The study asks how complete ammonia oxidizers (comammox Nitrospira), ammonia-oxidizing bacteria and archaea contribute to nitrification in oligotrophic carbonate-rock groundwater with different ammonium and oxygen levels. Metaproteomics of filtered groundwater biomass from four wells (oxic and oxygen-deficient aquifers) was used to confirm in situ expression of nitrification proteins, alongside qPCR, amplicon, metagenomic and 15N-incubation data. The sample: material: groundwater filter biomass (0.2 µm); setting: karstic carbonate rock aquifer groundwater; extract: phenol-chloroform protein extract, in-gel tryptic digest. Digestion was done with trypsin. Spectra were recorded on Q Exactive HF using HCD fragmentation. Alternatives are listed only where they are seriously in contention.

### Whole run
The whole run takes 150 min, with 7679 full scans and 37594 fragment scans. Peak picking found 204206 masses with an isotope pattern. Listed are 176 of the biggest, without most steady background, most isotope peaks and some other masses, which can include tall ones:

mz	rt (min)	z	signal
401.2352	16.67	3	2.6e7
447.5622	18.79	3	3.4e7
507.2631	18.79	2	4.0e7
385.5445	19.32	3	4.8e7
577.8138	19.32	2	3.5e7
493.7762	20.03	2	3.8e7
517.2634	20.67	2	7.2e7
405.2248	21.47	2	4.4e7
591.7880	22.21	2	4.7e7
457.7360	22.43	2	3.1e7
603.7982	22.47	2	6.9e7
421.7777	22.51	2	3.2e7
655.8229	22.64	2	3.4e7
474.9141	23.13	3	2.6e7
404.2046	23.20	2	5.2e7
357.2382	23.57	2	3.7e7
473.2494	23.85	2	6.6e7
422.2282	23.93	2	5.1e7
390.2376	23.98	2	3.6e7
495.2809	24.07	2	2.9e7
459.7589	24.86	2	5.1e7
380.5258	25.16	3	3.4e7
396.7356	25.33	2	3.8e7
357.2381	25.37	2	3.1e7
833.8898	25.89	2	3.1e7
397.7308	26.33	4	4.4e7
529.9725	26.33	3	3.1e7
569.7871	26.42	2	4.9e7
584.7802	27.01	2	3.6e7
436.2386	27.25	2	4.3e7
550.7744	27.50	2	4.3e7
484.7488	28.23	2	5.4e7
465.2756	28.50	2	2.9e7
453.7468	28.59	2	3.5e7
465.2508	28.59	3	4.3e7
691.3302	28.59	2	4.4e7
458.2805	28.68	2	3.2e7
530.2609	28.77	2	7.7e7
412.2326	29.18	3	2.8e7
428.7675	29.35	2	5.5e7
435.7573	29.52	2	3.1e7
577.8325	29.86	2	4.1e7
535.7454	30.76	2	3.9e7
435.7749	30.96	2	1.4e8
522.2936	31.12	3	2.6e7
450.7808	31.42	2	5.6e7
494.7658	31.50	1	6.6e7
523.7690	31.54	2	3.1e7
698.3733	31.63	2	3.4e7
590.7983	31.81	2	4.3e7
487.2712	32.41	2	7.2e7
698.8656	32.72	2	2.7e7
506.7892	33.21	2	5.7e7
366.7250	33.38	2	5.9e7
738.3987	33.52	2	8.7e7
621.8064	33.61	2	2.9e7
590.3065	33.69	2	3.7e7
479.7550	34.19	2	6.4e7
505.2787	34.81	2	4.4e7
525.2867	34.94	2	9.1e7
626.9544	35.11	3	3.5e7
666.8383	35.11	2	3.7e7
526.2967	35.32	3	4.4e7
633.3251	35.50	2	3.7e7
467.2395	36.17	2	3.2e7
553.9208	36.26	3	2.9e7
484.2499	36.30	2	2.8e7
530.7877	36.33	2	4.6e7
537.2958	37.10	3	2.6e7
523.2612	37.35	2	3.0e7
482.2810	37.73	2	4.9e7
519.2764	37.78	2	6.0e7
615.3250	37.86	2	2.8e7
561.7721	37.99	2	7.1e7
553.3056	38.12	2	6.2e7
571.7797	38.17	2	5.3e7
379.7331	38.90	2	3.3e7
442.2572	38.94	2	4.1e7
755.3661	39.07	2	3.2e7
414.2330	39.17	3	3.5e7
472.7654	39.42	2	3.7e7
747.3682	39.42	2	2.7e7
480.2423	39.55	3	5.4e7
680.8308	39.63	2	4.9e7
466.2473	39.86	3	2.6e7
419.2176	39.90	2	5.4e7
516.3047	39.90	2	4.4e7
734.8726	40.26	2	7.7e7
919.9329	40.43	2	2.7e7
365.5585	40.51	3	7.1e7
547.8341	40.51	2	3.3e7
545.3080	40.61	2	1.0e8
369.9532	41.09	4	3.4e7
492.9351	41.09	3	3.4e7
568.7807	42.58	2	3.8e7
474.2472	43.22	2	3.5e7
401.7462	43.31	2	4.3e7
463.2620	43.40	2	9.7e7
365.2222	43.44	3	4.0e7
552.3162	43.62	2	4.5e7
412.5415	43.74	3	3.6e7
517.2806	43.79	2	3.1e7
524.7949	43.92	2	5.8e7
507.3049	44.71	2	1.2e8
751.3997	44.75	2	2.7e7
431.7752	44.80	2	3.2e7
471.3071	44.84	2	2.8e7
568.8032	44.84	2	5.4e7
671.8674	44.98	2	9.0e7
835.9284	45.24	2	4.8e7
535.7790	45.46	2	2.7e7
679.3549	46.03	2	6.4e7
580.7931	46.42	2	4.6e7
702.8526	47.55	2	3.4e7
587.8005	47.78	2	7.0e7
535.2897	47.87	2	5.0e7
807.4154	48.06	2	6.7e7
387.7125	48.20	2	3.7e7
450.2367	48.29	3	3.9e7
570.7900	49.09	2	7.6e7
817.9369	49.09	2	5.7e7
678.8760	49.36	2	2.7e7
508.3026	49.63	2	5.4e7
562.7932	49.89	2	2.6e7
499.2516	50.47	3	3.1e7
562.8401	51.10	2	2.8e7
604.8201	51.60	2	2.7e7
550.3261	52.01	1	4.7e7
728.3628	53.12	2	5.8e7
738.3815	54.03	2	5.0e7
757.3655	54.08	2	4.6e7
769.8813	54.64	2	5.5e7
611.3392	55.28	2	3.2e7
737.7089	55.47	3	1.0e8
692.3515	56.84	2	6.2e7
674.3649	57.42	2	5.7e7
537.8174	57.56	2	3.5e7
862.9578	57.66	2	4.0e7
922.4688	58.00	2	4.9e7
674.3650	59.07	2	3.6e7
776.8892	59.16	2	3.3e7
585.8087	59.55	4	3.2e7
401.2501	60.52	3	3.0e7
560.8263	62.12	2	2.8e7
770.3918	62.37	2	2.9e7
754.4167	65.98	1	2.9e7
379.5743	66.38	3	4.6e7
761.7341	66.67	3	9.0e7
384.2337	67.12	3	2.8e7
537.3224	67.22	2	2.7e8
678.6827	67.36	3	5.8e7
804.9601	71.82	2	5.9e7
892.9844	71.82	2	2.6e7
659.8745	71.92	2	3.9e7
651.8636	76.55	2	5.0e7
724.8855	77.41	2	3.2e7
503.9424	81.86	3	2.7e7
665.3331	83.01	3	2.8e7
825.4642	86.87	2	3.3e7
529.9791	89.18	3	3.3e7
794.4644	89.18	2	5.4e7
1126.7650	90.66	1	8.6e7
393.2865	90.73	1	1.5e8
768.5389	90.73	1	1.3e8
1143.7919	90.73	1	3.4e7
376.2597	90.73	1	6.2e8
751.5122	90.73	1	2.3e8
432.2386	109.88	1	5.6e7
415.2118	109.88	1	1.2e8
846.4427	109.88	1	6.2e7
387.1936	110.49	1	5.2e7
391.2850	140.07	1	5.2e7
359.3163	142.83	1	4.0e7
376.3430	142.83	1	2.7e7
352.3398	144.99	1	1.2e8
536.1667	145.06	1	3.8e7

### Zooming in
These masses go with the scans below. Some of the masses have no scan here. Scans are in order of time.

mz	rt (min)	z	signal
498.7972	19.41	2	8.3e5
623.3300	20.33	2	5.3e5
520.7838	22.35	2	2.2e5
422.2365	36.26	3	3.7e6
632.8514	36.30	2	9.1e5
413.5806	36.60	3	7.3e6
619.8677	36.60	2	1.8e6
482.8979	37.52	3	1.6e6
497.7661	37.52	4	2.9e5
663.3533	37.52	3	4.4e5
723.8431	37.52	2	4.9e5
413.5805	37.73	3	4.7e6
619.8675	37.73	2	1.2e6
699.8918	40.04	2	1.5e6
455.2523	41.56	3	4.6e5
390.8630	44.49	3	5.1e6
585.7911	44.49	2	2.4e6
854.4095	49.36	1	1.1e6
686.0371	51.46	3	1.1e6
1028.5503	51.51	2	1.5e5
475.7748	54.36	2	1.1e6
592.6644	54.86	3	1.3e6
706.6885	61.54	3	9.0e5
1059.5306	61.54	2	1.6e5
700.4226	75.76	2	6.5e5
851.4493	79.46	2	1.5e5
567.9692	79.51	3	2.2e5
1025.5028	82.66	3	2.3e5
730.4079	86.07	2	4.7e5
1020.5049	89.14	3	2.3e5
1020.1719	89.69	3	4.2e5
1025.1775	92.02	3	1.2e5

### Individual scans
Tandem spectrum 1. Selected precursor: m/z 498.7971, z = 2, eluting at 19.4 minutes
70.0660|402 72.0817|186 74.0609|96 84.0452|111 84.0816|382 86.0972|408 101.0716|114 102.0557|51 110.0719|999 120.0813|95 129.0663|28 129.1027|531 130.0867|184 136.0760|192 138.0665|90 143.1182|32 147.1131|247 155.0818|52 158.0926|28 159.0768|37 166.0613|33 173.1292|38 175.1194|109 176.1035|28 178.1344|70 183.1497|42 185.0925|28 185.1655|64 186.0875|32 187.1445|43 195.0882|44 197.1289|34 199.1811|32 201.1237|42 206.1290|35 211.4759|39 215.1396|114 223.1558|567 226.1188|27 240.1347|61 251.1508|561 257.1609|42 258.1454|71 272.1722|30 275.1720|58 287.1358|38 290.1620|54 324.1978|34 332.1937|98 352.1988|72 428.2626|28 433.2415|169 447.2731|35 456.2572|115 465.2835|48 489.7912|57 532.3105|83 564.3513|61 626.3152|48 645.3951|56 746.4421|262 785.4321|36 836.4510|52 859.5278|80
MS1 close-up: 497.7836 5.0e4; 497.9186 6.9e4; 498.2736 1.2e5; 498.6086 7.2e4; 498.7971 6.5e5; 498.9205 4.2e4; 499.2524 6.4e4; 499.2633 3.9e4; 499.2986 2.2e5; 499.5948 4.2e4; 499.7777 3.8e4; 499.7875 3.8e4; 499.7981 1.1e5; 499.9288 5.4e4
Rank 1: HLTIVTGQK
Confidence: 0.40
Alternative assignments: HLTVITGQK (0.35)
Peaks accounted for (best match): 147.1131 -> y1; 275.1720 -> y2; 332.1937 -> y3; 433.2415 -> y4; 532.3105 -> y5; 645.3951 -> y6; 746.4421 -> y7; 859.5278 -> y8; 251.1508 -> b2; 352.1988 -> b3; 465.2835 -> b4; 564.3513 -> b5; 129.1027 -> y1-18; 130.0867 -> y1-17; 257.1609 -> y2-18; 258.1454 -> y2-17; 447.2731 -> b4-18; 223.1558 -> a2; 489.7912 -> precursor-18^2+; 158.0926 -> internal GQ-28; 159.0768 -> internal TG; 173.1292 -> internal VT-28; 186.0875 -> internal GQ; 187.1445 -> internal LT-28; 197.1289 -> internal LT-18; 201.1237 -> internal VT; 215.1396 -> internal LT; 287.1358 -> internal TGQ; 72.0817 -> immonium V; 74.0609 -> immonium T; 84.0452 -> immonium Q-17; 84.0816 -> immonium K-17; 86.0972 -> immonium L/I; 101.0716 -> immonium Q; 110.0719 -> immonium H

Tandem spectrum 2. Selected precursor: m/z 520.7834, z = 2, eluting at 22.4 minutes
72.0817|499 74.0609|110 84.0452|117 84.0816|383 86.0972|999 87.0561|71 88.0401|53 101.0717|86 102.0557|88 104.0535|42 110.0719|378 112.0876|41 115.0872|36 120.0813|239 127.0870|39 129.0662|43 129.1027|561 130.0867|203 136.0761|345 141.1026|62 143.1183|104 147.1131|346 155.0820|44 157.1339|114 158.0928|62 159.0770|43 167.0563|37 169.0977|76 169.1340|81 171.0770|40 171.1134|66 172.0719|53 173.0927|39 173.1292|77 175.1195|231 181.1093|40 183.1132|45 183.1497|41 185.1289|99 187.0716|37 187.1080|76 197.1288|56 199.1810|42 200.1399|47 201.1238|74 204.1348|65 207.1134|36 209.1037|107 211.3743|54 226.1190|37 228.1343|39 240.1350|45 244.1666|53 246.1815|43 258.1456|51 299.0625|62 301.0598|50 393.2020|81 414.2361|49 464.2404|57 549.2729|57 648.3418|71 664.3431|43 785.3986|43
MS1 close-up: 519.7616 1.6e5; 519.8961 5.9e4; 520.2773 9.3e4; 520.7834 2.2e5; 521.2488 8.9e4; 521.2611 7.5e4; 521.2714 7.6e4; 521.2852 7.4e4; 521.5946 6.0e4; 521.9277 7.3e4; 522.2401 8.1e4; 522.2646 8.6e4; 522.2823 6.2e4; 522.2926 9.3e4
Rank 1: IAAHVGDMVK
Confidence: 0.99
Alternative assignments: none
Peaks accounted for: 147.1131 -> y1; 246.1815 -> y2; 549.2729 -> y5; 648.3418 -> y6; 785.3986 -> y7; 393.2020 -> y7^2+; 464.2404 -> y9^2+; 185.1289 -> b2; 664.3431 -> b7; 129.1027 -> y1-18; 130.0867 -> y1-17; 157.1339 -> a2; 181.1093 -> internal AH-28; 209.1037 -> internal AH; 72.0817 -> immonium V; 84.0816 -> immonium K-17; 86.0972 -> immonium L/I; 88.0401 -> immonium D; 104.0535 -> immonium M; 110.0719 -> immonium H

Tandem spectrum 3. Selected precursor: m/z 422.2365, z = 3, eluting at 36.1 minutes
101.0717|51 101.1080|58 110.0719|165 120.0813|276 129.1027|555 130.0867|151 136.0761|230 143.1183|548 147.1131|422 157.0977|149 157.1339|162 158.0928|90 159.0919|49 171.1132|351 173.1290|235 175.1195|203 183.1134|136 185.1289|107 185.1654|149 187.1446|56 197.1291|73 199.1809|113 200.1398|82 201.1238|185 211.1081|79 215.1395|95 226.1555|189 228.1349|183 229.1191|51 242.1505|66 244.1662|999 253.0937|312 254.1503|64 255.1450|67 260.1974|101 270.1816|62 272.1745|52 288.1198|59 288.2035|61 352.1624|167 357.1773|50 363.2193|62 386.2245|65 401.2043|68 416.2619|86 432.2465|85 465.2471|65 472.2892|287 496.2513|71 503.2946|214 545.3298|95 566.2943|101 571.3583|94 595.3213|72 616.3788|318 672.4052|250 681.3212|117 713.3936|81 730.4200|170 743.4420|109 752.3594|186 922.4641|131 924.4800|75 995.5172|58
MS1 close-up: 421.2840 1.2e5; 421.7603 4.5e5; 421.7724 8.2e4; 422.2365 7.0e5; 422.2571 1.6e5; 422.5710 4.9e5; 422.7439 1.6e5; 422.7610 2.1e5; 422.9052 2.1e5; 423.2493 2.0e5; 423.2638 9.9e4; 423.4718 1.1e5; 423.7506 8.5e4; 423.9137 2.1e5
Rank 1: VGLADTLVHDPK
Confidence: 0.99
Alternative assignments: none
Peaks accounted for: 147.1131 -> y1; 244.1662 -> y2; 496.2513 -> y4; 595.3213 -> y5; 924.4800 -> y8; 995.5172 -> y9; 157.0977 -> b2; 270.1816 -> b3; 130.0867 -> y1-17; 226.1555 -> y2-18; 129.1027 -> a2; 242.1505 -> internal GLA; 288.1198 -> internal ADT; 352.1624 -> internal VHD; 357.1773 -> internal GLAD; 401.2043 -> internal LADT; 465.2471 -> internal LVHD; 101.1080 -> immonium K; 110.0719 -> immonium H

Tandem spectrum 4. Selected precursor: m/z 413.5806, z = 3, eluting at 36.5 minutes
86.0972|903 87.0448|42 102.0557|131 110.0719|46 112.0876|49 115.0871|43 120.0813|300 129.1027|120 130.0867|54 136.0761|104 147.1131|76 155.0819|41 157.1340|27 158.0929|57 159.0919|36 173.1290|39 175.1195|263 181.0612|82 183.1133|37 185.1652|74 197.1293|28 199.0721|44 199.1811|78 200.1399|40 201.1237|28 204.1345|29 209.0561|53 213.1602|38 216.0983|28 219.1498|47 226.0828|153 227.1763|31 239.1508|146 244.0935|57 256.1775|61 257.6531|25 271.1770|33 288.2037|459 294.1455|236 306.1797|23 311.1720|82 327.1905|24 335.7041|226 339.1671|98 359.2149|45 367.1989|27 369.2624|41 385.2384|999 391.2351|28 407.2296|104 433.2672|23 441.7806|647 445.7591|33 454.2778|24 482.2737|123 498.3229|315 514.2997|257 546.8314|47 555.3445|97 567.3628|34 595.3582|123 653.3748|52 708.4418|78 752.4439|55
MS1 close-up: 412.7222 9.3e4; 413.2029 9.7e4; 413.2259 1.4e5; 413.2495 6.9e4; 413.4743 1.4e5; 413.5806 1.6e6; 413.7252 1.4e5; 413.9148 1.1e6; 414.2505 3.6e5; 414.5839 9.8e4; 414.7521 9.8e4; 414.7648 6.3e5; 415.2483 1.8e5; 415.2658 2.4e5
Rank 1: ENLLVRPEIR
Confidence: 0.99
Alternative assignments: none
Peaks accounted for: 175.1195 -> y1; 288.2037 -> y2; 514.2997 -> y4; 257.6531 -> y4^2+; 335.7041 -> y5^2+; 385.2384 -> y6^2+; 441.7806 -> y7^2+; 498.3229 -> y8^2+; 555.3445 -> y9^2+; 244.0935 -> b2; 158.0929 -> y1-17; 271.1770 -> y2-17; 653.3748 -> y5-17; 327.1905 -> y5-17^2+; 752.4439 -> y6-17; 433.2672 -> y7-17^2+; 546.8314 -> y9-17^2+; 226.0828 -> b2-18; 339.1671 -> b3-18; 102.0557 -> a1; 216.0983 -> a2; 185.1652 -> internal LV-28; 199.1811 -> internal LL-28; 213.1602 -> internal LV; 227.1763 -> internal LL; 256.1775 -> internal VR; 369.2624 -> internal LVR; 482.2737 -> internal VRPE; 86.0972 -> immonium L/I; 112.0876 -> immonium R-17

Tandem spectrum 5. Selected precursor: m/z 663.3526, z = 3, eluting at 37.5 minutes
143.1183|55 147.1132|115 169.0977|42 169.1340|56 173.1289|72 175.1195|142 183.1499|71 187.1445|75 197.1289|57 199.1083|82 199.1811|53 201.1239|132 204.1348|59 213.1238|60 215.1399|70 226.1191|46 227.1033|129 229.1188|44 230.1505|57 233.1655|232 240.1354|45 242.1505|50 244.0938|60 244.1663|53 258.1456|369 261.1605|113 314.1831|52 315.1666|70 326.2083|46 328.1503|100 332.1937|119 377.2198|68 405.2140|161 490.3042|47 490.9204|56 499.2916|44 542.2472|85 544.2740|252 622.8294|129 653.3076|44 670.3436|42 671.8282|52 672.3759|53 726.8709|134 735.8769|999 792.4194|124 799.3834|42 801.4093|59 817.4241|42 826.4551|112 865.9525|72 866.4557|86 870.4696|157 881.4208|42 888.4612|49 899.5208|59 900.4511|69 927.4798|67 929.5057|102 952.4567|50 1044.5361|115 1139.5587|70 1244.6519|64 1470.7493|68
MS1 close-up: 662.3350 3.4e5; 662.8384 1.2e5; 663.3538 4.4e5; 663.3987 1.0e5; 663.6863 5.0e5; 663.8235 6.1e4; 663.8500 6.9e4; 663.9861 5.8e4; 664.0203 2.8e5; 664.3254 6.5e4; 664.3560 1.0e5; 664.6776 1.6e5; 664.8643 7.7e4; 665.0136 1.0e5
Rank 1: SGIFIPETVDKEKPDQGK
Confidence: 0.99
Alternative assignments: none
Peaks accounted for: 147.1132 -> y1; 204.1348 -> y2; 332.1937 -> y3; 544.2740 -> y5; 672.3759 -> y6; 801.4093 -> y7; 929.5057 -> y8; 1044.5361 -> y9; 1244.6519 -> y11; 622.8294 -> y11^2+; 1470.7493 -> y13; 735.8769 -> y13^2+; 792.4194 -> y14^2+; 865.9525 -> y15^2+; 258.1456 -> b3; 405.2140 -> b4; 314.1831 -> y3-18; 315.1666 -> y3-17; 726.8709 -> y13-18^2+; 240.1354 -> b3-18; 230.1505 -> a3; 377.2198 -> a4; 173.1289 -> internal TV-28; 199.1083 -> internal PE-28; 201.1239 -> internal TV; 227.1033 -> internal PE; 233.1655 -> internal IF-28; 244.0938 -> internal DQ; 261.1605 -> internal IF; 328.1503 -> internal PET; 542.2472 -> internal PETVD; 670.3436 -> internal PETVDK; 866.4557 -> y15^2+ 13C

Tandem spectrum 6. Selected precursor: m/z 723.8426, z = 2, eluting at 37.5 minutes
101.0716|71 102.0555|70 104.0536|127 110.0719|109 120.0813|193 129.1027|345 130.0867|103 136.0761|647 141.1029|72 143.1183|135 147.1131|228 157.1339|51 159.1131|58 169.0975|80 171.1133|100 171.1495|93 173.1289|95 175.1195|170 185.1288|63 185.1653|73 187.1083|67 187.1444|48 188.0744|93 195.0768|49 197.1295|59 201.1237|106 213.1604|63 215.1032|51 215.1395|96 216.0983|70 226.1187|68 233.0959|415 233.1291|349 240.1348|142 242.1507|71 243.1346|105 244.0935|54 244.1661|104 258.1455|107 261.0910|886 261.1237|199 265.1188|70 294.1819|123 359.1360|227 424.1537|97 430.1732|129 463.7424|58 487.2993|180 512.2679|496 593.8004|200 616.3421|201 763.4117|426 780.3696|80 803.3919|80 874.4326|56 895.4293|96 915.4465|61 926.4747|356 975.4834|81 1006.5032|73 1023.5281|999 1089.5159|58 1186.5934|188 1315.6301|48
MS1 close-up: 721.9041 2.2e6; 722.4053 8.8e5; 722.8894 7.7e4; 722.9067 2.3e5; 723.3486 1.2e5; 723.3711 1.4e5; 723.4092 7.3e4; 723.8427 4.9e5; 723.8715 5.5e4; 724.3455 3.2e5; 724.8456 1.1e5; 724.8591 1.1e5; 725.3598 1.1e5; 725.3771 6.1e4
Rank 1: MEYPYFESRPK
Confidence: 0.99
Alternative assignments: none
Peaks accounted for: 147.1131 -> y1; 244.1661 -> y2; 487.2993 -> y4; 616.3421 -> y5; 763.4117 -> y6; 926.4747 -> y7; 463.7424 -> y7^2+; 1023.5281 -> y8; 512.2679 -> y8^2+; 1186.5934 -> y9; 593.8004 -> y9^2+; 1315.6301 -> y10; 261.0910 -> b2; 424.1537 -> b3; 129.1027 -> y1-18; 130.0867 -> y1-17; 1006.5032 -> y8-17; 233.0959 -> a2; 233.1291 -> internal YP-28; 261.1237 -> internal YP; 780.3696 -> internal PYFESR; 102.0555 -> immonium E; 104.0536 -> immonium M; 120.0813 -> immonium F; 136.0761 -> immonium Y

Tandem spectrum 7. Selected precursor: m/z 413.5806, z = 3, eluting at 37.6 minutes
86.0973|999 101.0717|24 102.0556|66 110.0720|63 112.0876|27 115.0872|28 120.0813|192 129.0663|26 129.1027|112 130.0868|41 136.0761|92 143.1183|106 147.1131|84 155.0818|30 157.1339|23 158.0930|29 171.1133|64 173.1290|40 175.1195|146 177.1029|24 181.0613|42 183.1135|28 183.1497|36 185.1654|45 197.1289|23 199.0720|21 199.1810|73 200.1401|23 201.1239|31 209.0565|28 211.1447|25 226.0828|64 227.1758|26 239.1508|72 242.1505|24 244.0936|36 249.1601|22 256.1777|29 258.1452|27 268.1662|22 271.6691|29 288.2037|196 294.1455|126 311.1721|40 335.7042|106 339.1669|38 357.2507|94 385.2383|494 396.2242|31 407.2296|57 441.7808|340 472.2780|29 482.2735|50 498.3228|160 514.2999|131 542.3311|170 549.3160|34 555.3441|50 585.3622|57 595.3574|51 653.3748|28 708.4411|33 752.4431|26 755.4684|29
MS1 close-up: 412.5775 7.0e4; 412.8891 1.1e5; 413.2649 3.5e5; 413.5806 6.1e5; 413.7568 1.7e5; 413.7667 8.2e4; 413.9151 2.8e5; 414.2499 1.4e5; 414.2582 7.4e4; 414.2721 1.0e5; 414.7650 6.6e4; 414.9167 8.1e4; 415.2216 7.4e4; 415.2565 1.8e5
The same precursor as scan 4. Recurring here: scan 4's y1, y2, y4, y5^2+, y6^2+, y7^2+, y8^2+ and y9^2+.
Rank 1: ENLLVRPEIR
Confidence: 0.99
Alternative assignments: none
Peaks accounted for: 175.1195 -> y1; 288.2037 -> y2; 514.2999 -> y4; 335.7042 -> y5^2+; 385.2383 -> y6^2+; 441.7808 -> y7^2+; 498.3228 -> y8^2+; 555.3441 -> y9^2+; 244.0936 -> b2; 158.0930 -> y1-17; 653.3748 -> y5-17; 752.4431 -> y6-17; 226.0828 -> b2-18; 339.1669 -> b3-18; 102.0556 -> a1; 199.1810 -> internal LL-28; 227.1758 -> internal LL; 256.1777 -> internal VR; 482.2735 -> internal VRPE; 86.0973 -> immonium L/I; 112.0876 -> immonium R-17

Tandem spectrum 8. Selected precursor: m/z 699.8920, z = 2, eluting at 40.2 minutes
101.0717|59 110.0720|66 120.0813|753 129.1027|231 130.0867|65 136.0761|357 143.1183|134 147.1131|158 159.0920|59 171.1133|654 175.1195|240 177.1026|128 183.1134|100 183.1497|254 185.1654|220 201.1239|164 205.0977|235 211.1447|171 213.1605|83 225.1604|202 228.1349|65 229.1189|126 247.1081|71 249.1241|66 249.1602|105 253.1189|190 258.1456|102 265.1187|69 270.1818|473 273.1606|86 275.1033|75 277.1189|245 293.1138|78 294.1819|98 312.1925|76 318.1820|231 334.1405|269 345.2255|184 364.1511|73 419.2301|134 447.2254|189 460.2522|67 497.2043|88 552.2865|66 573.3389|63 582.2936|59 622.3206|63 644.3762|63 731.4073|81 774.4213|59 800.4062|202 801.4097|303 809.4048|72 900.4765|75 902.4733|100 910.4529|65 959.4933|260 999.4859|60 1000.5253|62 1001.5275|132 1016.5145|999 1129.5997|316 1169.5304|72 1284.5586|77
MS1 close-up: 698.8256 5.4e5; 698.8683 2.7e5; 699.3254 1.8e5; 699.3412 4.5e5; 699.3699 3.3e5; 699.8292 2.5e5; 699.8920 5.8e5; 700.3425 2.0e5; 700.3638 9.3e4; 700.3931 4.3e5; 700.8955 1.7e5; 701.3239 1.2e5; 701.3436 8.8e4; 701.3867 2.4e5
Rank 1: VAVIGGGNSAIDAVR
Confidence: 0.99
Alternative assignments: none
Peaks accounted for: 175.1195 -> y1; 345.2255 -> y3; 460.2522 -> y4; 573.3389 -> y5; 644.3762 -> y6; 731.4073 -> y7; 902.4733 -> y9; 959.4933 -> y10; 1016.5145 -> y11; 1129.5997 -> y12; 171.1133 -> b2; 270.1818 -> b3; 999.4859 -> y11-17; 143.1183 -> a2; 228.1349 -> internal IGG

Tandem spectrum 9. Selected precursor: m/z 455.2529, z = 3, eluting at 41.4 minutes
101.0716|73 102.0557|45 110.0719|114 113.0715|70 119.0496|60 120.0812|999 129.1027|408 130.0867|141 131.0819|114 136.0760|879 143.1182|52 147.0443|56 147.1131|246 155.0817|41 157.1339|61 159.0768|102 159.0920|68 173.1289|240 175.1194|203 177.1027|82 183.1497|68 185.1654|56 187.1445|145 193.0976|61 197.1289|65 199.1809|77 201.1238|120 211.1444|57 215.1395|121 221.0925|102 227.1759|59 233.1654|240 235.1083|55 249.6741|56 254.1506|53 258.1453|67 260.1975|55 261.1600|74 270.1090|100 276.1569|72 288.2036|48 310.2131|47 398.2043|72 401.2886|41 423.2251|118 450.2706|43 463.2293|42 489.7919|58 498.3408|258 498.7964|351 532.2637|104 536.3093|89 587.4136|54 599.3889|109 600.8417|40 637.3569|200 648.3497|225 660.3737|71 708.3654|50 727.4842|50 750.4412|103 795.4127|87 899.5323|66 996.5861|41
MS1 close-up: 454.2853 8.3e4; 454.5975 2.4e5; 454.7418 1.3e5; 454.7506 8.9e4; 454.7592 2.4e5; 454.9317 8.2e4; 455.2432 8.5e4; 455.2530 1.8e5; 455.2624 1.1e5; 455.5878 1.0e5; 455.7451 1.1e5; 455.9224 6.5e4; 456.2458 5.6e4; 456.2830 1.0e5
Rank 1: YGFPGDKTPIIR
Confidence: 0.99
Alternative assignments: none
Peaks accounted for: 175.1194 -> y1; 288.2036 -> y2; 401.2886 -> y3; 498.3408 -> y4; 249.6741 -> y4^2+; 599.3889 -> y5; 727.4842 -> y6; 899.5323 -> y8; 450.2706 -> y8^2+; 996.5861 -> y9; 498.7964 -> y9^2+; 600.8417 -> y11^2+; 221.0925 -> b2; 489.7919 -> y9-18^2+; 193.0976 -> a2; 155.0817 -> internal PG; 183.1497 -> internal PI-28; 199.1809 -> internal II-28; 211.1444 -> internal PI; 227.1759 -> internal II; 270.1090 -> internal PGD; 398.2043 -> internal PGDK; 120.0812 -> immonium F; 136.0760 -> immonium Y

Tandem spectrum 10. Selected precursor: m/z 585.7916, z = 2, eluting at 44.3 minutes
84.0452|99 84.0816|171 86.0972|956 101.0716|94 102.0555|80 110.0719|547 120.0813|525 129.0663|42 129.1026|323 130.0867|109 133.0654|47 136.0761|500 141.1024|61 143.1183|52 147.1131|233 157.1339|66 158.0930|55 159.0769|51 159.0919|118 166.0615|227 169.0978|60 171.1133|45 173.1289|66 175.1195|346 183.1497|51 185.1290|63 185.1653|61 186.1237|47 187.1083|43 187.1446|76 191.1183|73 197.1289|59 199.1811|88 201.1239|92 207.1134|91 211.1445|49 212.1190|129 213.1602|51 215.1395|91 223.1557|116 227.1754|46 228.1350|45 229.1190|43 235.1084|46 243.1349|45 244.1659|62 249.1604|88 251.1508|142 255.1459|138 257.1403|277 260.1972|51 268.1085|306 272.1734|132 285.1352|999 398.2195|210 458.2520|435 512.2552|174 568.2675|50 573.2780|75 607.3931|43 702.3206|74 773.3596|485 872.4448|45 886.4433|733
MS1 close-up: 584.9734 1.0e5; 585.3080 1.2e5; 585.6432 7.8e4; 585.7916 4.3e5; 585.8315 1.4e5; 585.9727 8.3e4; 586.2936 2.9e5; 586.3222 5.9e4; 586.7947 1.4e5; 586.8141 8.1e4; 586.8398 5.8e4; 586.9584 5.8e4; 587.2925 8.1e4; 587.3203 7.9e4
Rank 1: FHLAEDWPR
Confidence: 0.99
Alternative assignments: none
Peaks accounted for: 175.1195 -> y1; 272.1734 -> y2; 458.2520 -> y3; 573.2780 -> y4; 702.3206 -> y5; 773.3596 -> y6; 886.4433 -> y7; 512.2552 -> y8^2+; 285.1352 -> b2; 398.2195 -> b3; 158.0930 -> y1-17; 255.1459 -> y2-17; 257.1403 -> a2; 157.1339 -> internal LA-28; 185.1290 -> internal LA; 223.1557 -> internal HL-28; 251.1508 -> internal HL; 84.0452 -> immonium E-18; 86.0972 -> immonium L/I; 102.0555 -> immonium E; 110.0719 -> immonium H; 120.0813 -> immonium F; 159.0919 -> immonium W

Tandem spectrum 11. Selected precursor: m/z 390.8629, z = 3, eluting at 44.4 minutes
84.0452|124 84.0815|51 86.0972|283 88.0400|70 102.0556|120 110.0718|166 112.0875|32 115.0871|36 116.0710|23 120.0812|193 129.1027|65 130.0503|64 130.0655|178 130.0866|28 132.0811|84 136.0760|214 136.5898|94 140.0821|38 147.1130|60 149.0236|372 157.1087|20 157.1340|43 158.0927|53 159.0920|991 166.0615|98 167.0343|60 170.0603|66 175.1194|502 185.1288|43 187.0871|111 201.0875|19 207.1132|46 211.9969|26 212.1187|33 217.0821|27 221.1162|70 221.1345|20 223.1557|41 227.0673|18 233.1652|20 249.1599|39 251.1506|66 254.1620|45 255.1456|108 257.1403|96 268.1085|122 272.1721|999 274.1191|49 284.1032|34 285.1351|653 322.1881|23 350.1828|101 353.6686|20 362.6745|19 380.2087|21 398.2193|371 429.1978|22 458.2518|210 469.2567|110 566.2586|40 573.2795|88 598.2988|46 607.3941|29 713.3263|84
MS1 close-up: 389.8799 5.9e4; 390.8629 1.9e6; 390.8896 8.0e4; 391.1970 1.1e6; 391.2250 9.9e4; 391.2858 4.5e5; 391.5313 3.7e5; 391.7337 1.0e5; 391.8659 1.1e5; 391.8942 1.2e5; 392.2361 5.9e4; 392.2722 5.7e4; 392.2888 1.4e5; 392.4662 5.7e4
Same neutral mass as scan 10, in a different charge state and at about the same time. Recurring here: that scan's b2, b3, y1, y2, y3 and y4.
Rank 1: FHLAEDWPR
Confidence: 0.99
Alternative assignments: none
Peaks accounted for: 175.1194 -> y1; 272.1721 -> y2; 136.5898 -> y2^2+; 458.2518 -> y3; 573.2795 -> y4; 285.1351 -> b2; 398.2193 -> b3; 469.2567 -> b4; 598.2988 -> b5; 713.3263 -> b6; 157.1087 -> y1-18; 158.0927 -> y1-17; 254.1620 -> y2-18; 255.1456 -> y2-17; 221.1162 -> y3-17^2+; 380.2087 -> b3-18; 257.1403 -> a2; 157.1340 -> internal LA-28; 185.1288 -> internal LA; 201.0875 -> internal AE; 223.1557 -> internal HL-28; 251.1506 -> internal HL; 322.1881 -> internal HLA; 429.1978 -> internal LAED; 84.0452 -> immonium E-18; 86.0972 -> immonium L/I; 88.0400 -> immonium D; 102.0556 -> immonium E; 110.0718 -> immonium H; 112.0875 -> immonium R-17; 120.0812 -> immonium F; 159.0920 -> immonium W

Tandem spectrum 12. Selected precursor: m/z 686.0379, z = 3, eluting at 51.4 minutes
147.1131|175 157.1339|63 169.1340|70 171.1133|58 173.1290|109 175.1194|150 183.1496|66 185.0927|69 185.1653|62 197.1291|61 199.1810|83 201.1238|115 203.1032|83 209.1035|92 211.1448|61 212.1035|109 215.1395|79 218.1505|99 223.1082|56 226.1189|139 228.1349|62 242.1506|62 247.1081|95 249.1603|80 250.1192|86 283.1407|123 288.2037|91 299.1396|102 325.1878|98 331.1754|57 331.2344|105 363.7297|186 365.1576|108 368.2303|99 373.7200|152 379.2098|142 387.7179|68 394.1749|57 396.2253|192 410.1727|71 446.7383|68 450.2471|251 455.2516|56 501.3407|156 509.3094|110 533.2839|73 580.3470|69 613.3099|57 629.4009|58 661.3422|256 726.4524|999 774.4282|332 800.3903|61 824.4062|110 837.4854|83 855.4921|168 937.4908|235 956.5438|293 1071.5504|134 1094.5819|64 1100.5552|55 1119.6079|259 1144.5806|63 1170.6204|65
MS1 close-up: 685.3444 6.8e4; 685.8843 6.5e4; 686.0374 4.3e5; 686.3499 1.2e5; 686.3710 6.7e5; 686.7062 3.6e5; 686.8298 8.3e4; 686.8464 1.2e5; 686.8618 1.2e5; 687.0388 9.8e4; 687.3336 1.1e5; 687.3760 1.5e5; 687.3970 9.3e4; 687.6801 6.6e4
Rank 1: LQHAPNIYYTEPQGLLAK
Confidence: 0.99
Alternative assignments: none
Peaks accounted for: 147.1131 -> y1; 218.1505 -> y2; 331.2344 -> y3; 501.3407 -> y5; 629.4009 -> y6; 726.4524 -> y7; 363.7297 -> y7^2+; 855.4921 -> y8; 956.5438 -> y9; 1119.6079 -> y10; 242.1506 -> b2; 379.2098 -> b3; 450.2471 -> b4; 661.3422 -> b6; 331.1754 -> b6^2+; 774.4282 -> b7; 387.7179 -> b7^2+; 937.4908 -> b8; 1100.5552 -> b9; 201.1238 -> y2-17; 837.4854 -> y8-18; 171.1133 -> internal GL; 209.1035 -> internal HA; 212.1035 -> internal PN; 226.1189 -> internal PQ; 228.1349 -> internal NI; 283.1407 -> internal APN; 325.1878 -> internal PNI; 396.2253 -> internal APNI; 509.3094 -> internal PQGLL; 580.3470 -> internal PQGLLA

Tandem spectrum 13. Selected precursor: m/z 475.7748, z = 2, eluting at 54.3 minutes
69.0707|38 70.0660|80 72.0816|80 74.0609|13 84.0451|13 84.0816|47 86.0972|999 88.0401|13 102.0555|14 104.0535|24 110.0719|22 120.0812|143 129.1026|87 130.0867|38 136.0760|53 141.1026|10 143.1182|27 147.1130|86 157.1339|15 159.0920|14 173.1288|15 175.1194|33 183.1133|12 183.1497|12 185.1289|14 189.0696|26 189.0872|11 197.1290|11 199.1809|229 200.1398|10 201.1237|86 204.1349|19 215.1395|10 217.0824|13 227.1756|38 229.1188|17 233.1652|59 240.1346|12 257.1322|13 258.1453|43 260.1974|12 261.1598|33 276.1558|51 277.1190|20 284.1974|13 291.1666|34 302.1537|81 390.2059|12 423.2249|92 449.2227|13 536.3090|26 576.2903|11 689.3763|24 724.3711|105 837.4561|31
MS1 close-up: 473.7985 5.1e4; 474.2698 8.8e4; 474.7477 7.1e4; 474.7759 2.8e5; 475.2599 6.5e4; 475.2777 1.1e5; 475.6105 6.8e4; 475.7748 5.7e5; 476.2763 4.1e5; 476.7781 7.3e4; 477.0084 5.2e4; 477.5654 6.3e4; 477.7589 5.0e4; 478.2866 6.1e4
Rank 1: ILGMIFEK
Confidence: 0.95
Alternative assignments: none
Peaks accounted for: 147.1130 -> y1; 276.1558 -> y2; 423.2249 -> y3; 536.3090 -> y4; 724.3711 -> y6; 837.4561 -> y7; 227.1756 -> b2; 284.1974 -> b3; 129.1026 -> y1-18; 130.0867 -> y1-17; 258.1453 -> y2-18; 199.1809 -> a2; 189.0696 -> internal GM; 233.1652 -> internal IF-28; 261.1598 -> internal IF; 277.1190 -> internal FE; 302.1537 -> internal LGM; 390.2059 -> internal IFE; 449.2227 -> internal GMIF; 84.0451 -> immonium E-18; 84.0816 -> immonium K-17; 86.0972 -> immonium L/I; 102.0555 -> immonium E; 104.0535 -> immonium M; 120.0812 -> immonium F

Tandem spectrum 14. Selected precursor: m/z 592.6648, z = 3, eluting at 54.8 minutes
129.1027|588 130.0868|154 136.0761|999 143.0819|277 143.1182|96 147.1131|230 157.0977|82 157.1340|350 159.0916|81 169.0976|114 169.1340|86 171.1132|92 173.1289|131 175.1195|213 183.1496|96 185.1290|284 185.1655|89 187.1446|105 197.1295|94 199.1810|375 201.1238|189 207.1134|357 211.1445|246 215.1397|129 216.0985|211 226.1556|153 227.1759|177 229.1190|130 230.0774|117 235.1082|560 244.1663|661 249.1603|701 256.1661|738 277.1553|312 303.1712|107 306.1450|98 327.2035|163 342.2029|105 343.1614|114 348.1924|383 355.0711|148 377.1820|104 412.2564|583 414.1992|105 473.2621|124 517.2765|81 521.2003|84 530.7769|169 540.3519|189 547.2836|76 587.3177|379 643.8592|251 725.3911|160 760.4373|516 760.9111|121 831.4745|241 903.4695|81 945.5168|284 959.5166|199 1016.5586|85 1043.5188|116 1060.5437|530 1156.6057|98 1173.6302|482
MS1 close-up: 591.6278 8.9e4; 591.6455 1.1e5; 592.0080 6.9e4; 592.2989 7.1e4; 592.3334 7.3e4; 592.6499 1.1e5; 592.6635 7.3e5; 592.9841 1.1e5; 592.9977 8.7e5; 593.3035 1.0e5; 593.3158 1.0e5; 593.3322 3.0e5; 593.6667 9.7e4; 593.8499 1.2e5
Rank 1: VGGGIFTKAADVGADLVGK with an M+1 precursor
Confidence: 0.35
Alternative assignments: none
Peaks accounted for: 147.1131 -> y1; 157.0977 -> b2; 760.4373 -> b8; 831.4745 -> b9; 1173.6302 -> b13; 587.3177 -> b13^2+; 130.0868 -> y1-17; 1156.6057 -> b13-17; 129.1027 -> a2

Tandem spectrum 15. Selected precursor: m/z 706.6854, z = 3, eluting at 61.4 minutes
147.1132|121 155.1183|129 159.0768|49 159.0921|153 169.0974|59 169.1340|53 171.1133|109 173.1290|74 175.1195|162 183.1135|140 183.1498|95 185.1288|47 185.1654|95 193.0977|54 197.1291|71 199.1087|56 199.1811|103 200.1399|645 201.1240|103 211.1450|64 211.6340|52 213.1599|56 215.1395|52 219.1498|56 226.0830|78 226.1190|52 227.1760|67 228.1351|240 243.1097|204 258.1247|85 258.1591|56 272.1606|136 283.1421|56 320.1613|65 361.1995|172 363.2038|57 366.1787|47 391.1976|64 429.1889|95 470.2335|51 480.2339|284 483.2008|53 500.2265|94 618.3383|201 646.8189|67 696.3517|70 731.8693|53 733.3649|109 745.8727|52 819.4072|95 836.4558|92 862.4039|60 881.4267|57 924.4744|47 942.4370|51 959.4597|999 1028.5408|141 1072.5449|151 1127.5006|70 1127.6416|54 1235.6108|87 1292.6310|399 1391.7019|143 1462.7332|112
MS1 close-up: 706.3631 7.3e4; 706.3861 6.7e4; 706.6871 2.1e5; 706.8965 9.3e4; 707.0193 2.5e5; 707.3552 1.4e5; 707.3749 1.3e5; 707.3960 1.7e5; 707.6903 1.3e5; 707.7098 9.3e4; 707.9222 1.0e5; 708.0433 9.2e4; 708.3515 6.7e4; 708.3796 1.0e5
Rank 1: NINQWAVGYIPEDKEWR
Confidence: 0.99
Alternative assignments: none
Peaks accounted for: 175.1195 -> y1; 361.1995 -> y2; 618.3383 -> y4; 733.3649 -> y5; 862.4039 -> y6; 959.4597 -> y7; 480.2339 -> y7^2+; 1072.5449 -> y8; 1235.6108 -> y9; 1292.6310 -> y10; 646.8189 -> y10^2+; 1391.7019 -> y11; 696.3517 -> y11^2+; 1462.7332 -> y12; 731.8693 -> y12^2+; 228.1351 -> b2; 470.2335 -> b4; 942.4370 -> y7-17; 200.1399 -> a2; 171.1133 -> internal AV; 183.1498 -> internal IP-28; 211.1450 -> internal IP; 243.1097 -> internal NQ; 258.1247 -> internal WA; 320.1613 -> internal VGY; 391.1976 -> internal AVGY; 429.1889 -> internal NQW; 500.2265 -> internal NQWA; 159.0921 -> immonium W

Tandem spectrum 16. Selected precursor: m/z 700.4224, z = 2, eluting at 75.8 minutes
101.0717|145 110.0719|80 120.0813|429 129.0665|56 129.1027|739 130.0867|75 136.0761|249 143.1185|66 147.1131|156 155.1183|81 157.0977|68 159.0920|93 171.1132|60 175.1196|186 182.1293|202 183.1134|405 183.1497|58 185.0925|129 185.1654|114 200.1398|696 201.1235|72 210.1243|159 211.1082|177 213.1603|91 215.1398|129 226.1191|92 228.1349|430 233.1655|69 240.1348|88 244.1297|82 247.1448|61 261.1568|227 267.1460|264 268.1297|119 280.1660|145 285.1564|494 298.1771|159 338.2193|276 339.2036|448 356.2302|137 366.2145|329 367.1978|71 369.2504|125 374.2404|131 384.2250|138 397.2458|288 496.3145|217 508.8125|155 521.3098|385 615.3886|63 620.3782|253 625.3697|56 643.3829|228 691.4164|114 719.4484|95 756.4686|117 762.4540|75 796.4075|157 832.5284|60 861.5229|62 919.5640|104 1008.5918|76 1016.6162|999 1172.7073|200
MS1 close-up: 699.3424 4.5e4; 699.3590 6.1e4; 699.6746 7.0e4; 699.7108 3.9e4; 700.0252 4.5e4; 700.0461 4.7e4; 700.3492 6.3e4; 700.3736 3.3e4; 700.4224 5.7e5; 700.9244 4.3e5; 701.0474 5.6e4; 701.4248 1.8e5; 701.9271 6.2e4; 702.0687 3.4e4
Rank 1: QVGVPSIVVFLNK
Confidence: 0.99
Alternative assignments: none
Peaks accounted for: 147.1131 -> y1; 261.1568 -> y2; 374.2404 -> y3; 521.3098 -> y4; 620.3782 -> y5; 719.4484 -> y6; 832.5284 -> y7; 919.5640 -> y8; 1016.6162 -> y9; 508.8125 -> y9^2+; 1172.7073 -> y11; 228.1349 -> b2; 285.1564 -> b3; 384.2250 -> b4; 129.1027 -> y1-18; 130.0867 -> y1-17; 244.1297 -> y2-17; 356.2302 -> y3-18; 210.1243 -> b2-18; 211.1082 -> b2-17; 267.1460 -> b3-18; 268.1297 -> b3-17; 366.2145 -> b4-18; 367.1978 -> b4-17; 762.4540 -> b8-18; 861.5229 -> b9-18; 1008.5918 -> b10-18; 101.0717 -> a1; 200.1398 -> a2; 691.4164 -> precursor-18^2+; 157.0977 -> internal VG; 183.1134 -> internal SI-18; 185.0925 -> internal PS; 185.1654 -> internal IV-28; 201.1235 -> internal SI; 213.1603 -> internal IV; 247.1448 -> internal VF; 280.1660 -> internal PSI-18; 298.1771 -> internal PSI; 397.2458 -> internal VPSI; 496.3145 -> internal PSIVV; 643.3829 -> internal PSIVVF; 120.0813 -> immonium F

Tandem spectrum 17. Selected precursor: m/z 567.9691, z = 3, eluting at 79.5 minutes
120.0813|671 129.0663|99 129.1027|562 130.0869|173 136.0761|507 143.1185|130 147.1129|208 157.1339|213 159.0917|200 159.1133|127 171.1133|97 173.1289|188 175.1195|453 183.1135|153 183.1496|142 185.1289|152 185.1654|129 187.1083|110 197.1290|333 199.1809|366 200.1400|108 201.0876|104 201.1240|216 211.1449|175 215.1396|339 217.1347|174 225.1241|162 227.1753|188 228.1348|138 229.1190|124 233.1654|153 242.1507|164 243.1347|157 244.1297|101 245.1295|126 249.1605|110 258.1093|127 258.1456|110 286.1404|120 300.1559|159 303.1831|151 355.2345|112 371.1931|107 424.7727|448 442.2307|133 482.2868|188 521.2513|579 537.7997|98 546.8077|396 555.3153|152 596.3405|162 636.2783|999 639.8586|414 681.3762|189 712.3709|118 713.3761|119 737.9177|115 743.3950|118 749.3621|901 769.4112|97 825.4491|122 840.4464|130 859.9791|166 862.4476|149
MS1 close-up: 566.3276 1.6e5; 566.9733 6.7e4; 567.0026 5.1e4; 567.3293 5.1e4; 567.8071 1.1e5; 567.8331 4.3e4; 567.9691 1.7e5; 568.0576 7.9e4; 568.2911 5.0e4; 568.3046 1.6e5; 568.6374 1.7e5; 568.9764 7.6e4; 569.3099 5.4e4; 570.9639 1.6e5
Rank 1: ILQEAVDALLDNTMR
Confidence: 0.99
Alternative assignments: none
Peaks accounted for: 175.1195 -> y1; 521.2513 -> y4; 636.2783 -> y5; 749.3621 -> y6; 862.4476 -> y7; 227.1753 -> b2; 355.2345 -> b3; 555.3153 -> b5; 769.4112 -> b7; 840.4464 -> b8; 199.1809 -> a2; 286.1404 -> internal AVD; 300.1559 -> internal EAV; 371.1931 -> internal LQE; 442.2307 -> internal LQEA

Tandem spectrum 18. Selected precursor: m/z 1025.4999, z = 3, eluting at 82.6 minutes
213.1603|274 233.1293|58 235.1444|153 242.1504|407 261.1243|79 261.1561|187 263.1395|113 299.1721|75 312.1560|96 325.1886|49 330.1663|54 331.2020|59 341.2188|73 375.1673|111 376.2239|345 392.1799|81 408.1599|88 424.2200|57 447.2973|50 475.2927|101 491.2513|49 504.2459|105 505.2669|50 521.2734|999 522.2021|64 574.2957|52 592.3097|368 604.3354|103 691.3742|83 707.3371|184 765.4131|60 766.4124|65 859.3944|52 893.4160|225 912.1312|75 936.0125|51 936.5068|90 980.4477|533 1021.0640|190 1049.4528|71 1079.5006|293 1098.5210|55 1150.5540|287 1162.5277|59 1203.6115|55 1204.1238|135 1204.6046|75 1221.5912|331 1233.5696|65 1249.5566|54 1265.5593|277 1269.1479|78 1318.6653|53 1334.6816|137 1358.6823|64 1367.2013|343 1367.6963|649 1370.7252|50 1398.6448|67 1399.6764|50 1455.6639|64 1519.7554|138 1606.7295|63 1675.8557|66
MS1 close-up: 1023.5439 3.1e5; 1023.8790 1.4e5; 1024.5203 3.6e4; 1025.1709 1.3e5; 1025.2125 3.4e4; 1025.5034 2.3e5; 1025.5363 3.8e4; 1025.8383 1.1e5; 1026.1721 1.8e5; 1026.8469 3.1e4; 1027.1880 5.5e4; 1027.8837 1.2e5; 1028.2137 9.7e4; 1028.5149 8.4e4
Rank 1: LVFVESPYM(+15.99)NWGVGQLASVSWDAPYNK with an M+1 precursor
Confidence: 0.50
Alternative assignments: LVFVESPYM(+15.99)N(+0.98)WGVGQLASVSWDAPYNK (0.25); LVFVESPYM(+15.99)NWGVGQ(+0.98)LASVSWDAPYNK (0.10)
Peaks accounted for (best match): 261.1561 -> y2; 424.2200 -> y3; 521.2734 -> y4; 592.3097 -> y5; 707.3371 -> y6; 893.4160 -> y7; 980.4477 -> y8; 213.1603 -> b2; 504.2459 -> y4-17; 299.1721 -> internal GQL; 375.1673 -> internal PYN; 408.1599 -> internal PYM(+15.99); 522.2021 -> internal PYM(+15.99)N

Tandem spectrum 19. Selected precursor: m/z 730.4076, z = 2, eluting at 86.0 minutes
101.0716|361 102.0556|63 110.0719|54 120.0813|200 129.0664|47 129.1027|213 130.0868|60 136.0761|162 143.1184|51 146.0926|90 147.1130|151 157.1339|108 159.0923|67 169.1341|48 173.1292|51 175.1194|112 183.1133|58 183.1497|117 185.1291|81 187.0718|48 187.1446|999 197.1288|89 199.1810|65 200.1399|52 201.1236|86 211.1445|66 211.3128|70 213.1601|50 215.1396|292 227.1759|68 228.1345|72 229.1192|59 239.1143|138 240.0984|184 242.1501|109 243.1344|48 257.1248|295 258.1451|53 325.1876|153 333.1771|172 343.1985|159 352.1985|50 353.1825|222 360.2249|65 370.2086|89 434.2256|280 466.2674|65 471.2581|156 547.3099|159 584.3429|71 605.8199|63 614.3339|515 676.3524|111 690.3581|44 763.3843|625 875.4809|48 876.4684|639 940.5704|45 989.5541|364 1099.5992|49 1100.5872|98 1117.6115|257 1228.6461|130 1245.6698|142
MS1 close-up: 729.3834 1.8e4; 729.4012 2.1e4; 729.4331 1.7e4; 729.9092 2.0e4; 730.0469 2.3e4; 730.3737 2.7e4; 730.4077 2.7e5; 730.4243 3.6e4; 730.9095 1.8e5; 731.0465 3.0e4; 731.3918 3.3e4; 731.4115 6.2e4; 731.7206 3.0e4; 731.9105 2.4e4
Rank 1: TIQQIISEITGEK
Confidence: 0.99
Alternative assignments: none
Peaks accounted for: 147.1130 -> y1; 333.1771 -> y3; 434.2256 -> y4; 547.3099 -> y5; 676.3524 -> y6; 763.3843 -> y7; 876.4684 -> y8; 989.5541 -> y9; 1117.6115 -> y10; 1245.6698 -> y11; 215.1396 -> b2; 343.1985 -> b3; 471.2581 -> b4; 584.3429 -> b5; 129.1027 -> y1-18; 130.0868 -> y1-17; 258.1451 -> y2-18; 1099.5992 -> y10-18; 1100.5872 -> y10-17; 1228.6461 -> y11-17; 614.3339 -> y11-18^2+; 197.1288 -> b2-18; 325.1876 -> b3-18; 187.1446 -> a2; 173.1292 -> internal IS-28; 183.1133 -> internal IS-18; 187.0718 -> internal GE; 199.1810 -> internal II-28; 201.1236 -> internal IS; 227.1759 -> internal II; 242.1501 -> internal IQ; 243.1344 -> internal EI; 257.1248 -> internal QQ; 370.2086 -> internal IQQ; 101.0716 -> immonium Q; 102.0556 -> immonium E

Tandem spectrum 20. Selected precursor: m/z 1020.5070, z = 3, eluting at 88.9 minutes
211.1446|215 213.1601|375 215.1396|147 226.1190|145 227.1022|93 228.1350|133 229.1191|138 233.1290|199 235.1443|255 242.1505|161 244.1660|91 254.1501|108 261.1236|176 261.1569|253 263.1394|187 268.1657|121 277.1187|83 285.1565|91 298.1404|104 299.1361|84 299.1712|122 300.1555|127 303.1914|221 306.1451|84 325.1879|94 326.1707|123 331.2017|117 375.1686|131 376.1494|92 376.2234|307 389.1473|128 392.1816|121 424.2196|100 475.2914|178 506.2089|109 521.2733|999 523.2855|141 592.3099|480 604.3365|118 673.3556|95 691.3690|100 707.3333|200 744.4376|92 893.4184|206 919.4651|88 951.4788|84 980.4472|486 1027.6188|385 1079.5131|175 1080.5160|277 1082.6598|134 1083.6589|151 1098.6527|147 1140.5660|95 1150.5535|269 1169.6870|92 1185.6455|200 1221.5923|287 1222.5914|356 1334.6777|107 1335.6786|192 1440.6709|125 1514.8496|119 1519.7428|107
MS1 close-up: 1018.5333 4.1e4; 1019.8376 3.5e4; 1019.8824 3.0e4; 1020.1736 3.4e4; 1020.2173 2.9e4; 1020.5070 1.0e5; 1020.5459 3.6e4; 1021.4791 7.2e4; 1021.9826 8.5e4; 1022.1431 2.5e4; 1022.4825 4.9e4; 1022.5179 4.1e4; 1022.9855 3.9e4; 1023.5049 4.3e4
Rank 1: LVFVESPYMNWGVGQLASVSWDAPYNK with an M+2 precursor
Confidence: 0.85
Alternative assignments: none
Peaks accounted for: 261.1569 -> y2; 424.2196 -> y3; 521.2733 -> y4; 592.3099 -> y5; 707.3333 -> y6; 893.4184 -> y7; 980.4472 -> y8; 1079.5131 -> y9; 213.1601 -> b2; 285.1565 -> internal VGQ; 299.1712 -> internal GQL; 375.1686 -> internal PYN; 389.1473 -> internal SWD; 506.2089 -> internal PYMN; 1080.5160 -> y9 13C

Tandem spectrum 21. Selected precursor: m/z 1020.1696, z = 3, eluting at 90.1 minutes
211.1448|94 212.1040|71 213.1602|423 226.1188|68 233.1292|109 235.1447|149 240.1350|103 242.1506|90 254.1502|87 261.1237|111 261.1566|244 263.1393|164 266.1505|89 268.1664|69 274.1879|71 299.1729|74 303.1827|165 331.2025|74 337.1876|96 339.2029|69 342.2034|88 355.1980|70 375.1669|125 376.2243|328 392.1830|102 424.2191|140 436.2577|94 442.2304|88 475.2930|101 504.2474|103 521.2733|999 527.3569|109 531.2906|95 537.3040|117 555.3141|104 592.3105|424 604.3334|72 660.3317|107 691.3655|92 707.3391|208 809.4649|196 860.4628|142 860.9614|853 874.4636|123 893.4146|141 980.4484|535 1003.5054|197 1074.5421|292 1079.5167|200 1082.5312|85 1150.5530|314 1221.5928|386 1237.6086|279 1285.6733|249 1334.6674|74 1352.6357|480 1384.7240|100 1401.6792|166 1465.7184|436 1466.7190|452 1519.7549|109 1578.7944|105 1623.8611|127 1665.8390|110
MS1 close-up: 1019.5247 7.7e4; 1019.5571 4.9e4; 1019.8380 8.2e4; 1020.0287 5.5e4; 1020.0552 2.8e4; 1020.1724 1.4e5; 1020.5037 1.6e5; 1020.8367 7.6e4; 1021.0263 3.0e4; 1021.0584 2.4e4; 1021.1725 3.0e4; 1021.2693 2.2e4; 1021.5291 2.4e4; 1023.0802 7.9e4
Rank 1: LVFVESPYMNWGVGQLASVSWDAPYNK with an M+1 precursor
Confidence: 0.80
Alternative assignments: LVFVESPYMN(+0.98)WGVGQLASVSWDAPYNK (0.05)
Peaks accounted for (best match): 261.1566 -> y2; 424.2191 -> y3; 521.2733 -> y4; 592.3105 -> y5; 707.3391 -> y6; 893.4146 -> y7; 980.4484 -> y8; 1079.5167 -> y9; 213.1602 -> b2; 504.2474 -> y4-17; 299.1729 -> internal GQL; 375.1669 -> internal PYN

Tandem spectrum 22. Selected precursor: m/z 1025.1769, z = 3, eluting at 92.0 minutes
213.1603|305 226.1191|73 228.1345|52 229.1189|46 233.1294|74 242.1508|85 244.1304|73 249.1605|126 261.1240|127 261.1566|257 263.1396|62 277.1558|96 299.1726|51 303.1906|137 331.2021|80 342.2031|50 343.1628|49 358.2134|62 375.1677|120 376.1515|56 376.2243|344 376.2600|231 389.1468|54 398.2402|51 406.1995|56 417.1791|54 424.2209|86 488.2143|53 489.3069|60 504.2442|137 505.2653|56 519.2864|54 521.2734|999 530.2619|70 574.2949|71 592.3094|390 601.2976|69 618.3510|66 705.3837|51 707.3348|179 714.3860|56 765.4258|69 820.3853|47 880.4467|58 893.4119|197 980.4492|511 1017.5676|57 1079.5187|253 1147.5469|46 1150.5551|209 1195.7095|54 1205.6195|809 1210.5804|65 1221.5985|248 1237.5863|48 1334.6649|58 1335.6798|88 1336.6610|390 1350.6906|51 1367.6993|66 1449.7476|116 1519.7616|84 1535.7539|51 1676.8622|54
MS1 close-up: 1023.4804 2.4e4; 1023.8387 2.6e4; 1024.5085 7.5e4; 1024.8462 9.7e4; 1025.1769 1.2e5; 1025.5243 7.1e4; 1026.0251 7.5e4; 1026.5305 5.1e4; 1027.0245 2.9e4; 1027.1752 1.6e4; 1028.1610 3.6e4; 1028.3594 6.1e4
Rank 1: LVFVESPYM(+15.99)NWGVGQLASVSWDAPYNK
Confidence: 0.80
Alternative assignments: none
Peaks accounted for: 261.1566 -> y2; 424.2209 -> y3; 521.2734 -> y4; 592.3094 -> y5; 707.3348 -> y6; 893.4119 -> y7; 980.4492 -> y8; 1079.5187 -> y9; 1237.5863 -> y11; 1535.7539 -> y14; 213.1603 -> b2; 244.1304 -> y2-17; 504.2442 -> y4-17; 229.1189 -> internal VE; 233.1294 -> internal PY-28; 242.1508 -> internal QL; 261.1240 -> internal PY; 299.1726 -> internal GQL; 375.1677 -> internal PYN; 389.1468 -> internal SWD; 398.2402 -> internal VGQL; 488.2143 -> internal VSWD

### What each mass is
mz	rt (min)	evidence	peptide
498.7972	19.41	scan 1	HLTIVTGQK (only a guess)
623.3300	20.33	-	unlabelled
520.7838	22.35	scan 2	IAAHVGDMVK
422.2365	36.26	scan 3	VGLADTLVHDPK
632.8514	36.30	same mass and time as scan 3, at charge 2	VGLADTLVHDPK
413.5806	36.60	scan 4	ENLLVRPEIR
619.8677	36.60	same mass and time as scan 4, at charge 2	ENLLVRPEIR
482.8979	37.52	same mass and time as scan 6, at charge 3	MEYPYFESRPK
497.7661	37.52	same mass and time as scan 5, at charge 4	SGIFIPETVDKEKPDQGK
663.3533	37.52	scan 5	SGIFIPETVDKEKPDQGK
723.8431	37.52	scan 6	MEYPYFESRPK
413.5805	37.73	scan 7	ENLLVRPEIR
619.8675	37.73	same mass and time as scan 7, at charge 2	ENLLVRPEIR
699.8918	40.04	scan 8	VAVIGGGNSAIDAVR
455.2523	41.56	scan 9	YGFPGDKTPIIR
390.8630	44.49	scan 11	FHLAEDWPR
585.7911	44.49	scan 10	FHLAEDWPR
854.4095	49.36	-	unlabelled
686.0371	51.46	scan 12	LQHAPNIYYTEPQGLLAK
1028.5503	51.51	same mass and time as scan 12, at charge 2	LQHAPNIYYTEPQGLLAK
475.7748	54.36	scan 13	ILGMIFEK
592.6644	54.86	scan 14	VGGGIFTKAADVGADLVGK with an M+1 precursor (only a guess)
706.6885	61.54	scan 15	NINQWAVGYIPEDKEWR
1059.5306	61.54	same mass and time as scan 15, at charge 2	NINQWAVGYIPEDKEWR
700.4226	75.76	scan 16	QVGVPSIVVFLNK
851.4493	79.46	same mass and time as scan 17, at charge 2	ILQEAVDALLDNTMR
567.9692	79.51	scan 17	ILQEAVDALLDNTMR
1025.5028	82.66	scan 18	LVFVESPYM(+15.99)NWGVGQLASVSWDAPYNK with an M+1 precursor (uncertain)
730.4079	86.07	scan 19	TIQQIISEITGEK
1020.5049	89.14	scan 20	LVFVESPYMNWGVGQLASVSWDAPYNK with an M+2 precursor
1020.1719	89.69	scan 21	LVFVESPYMNWGVGQLASVSWDAPYNK with an M+1 precursor (uncertain)
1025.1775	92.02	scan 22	LVFVESPYM(+15.99)NWGVGQLASVSWDAPYNK (uncertain)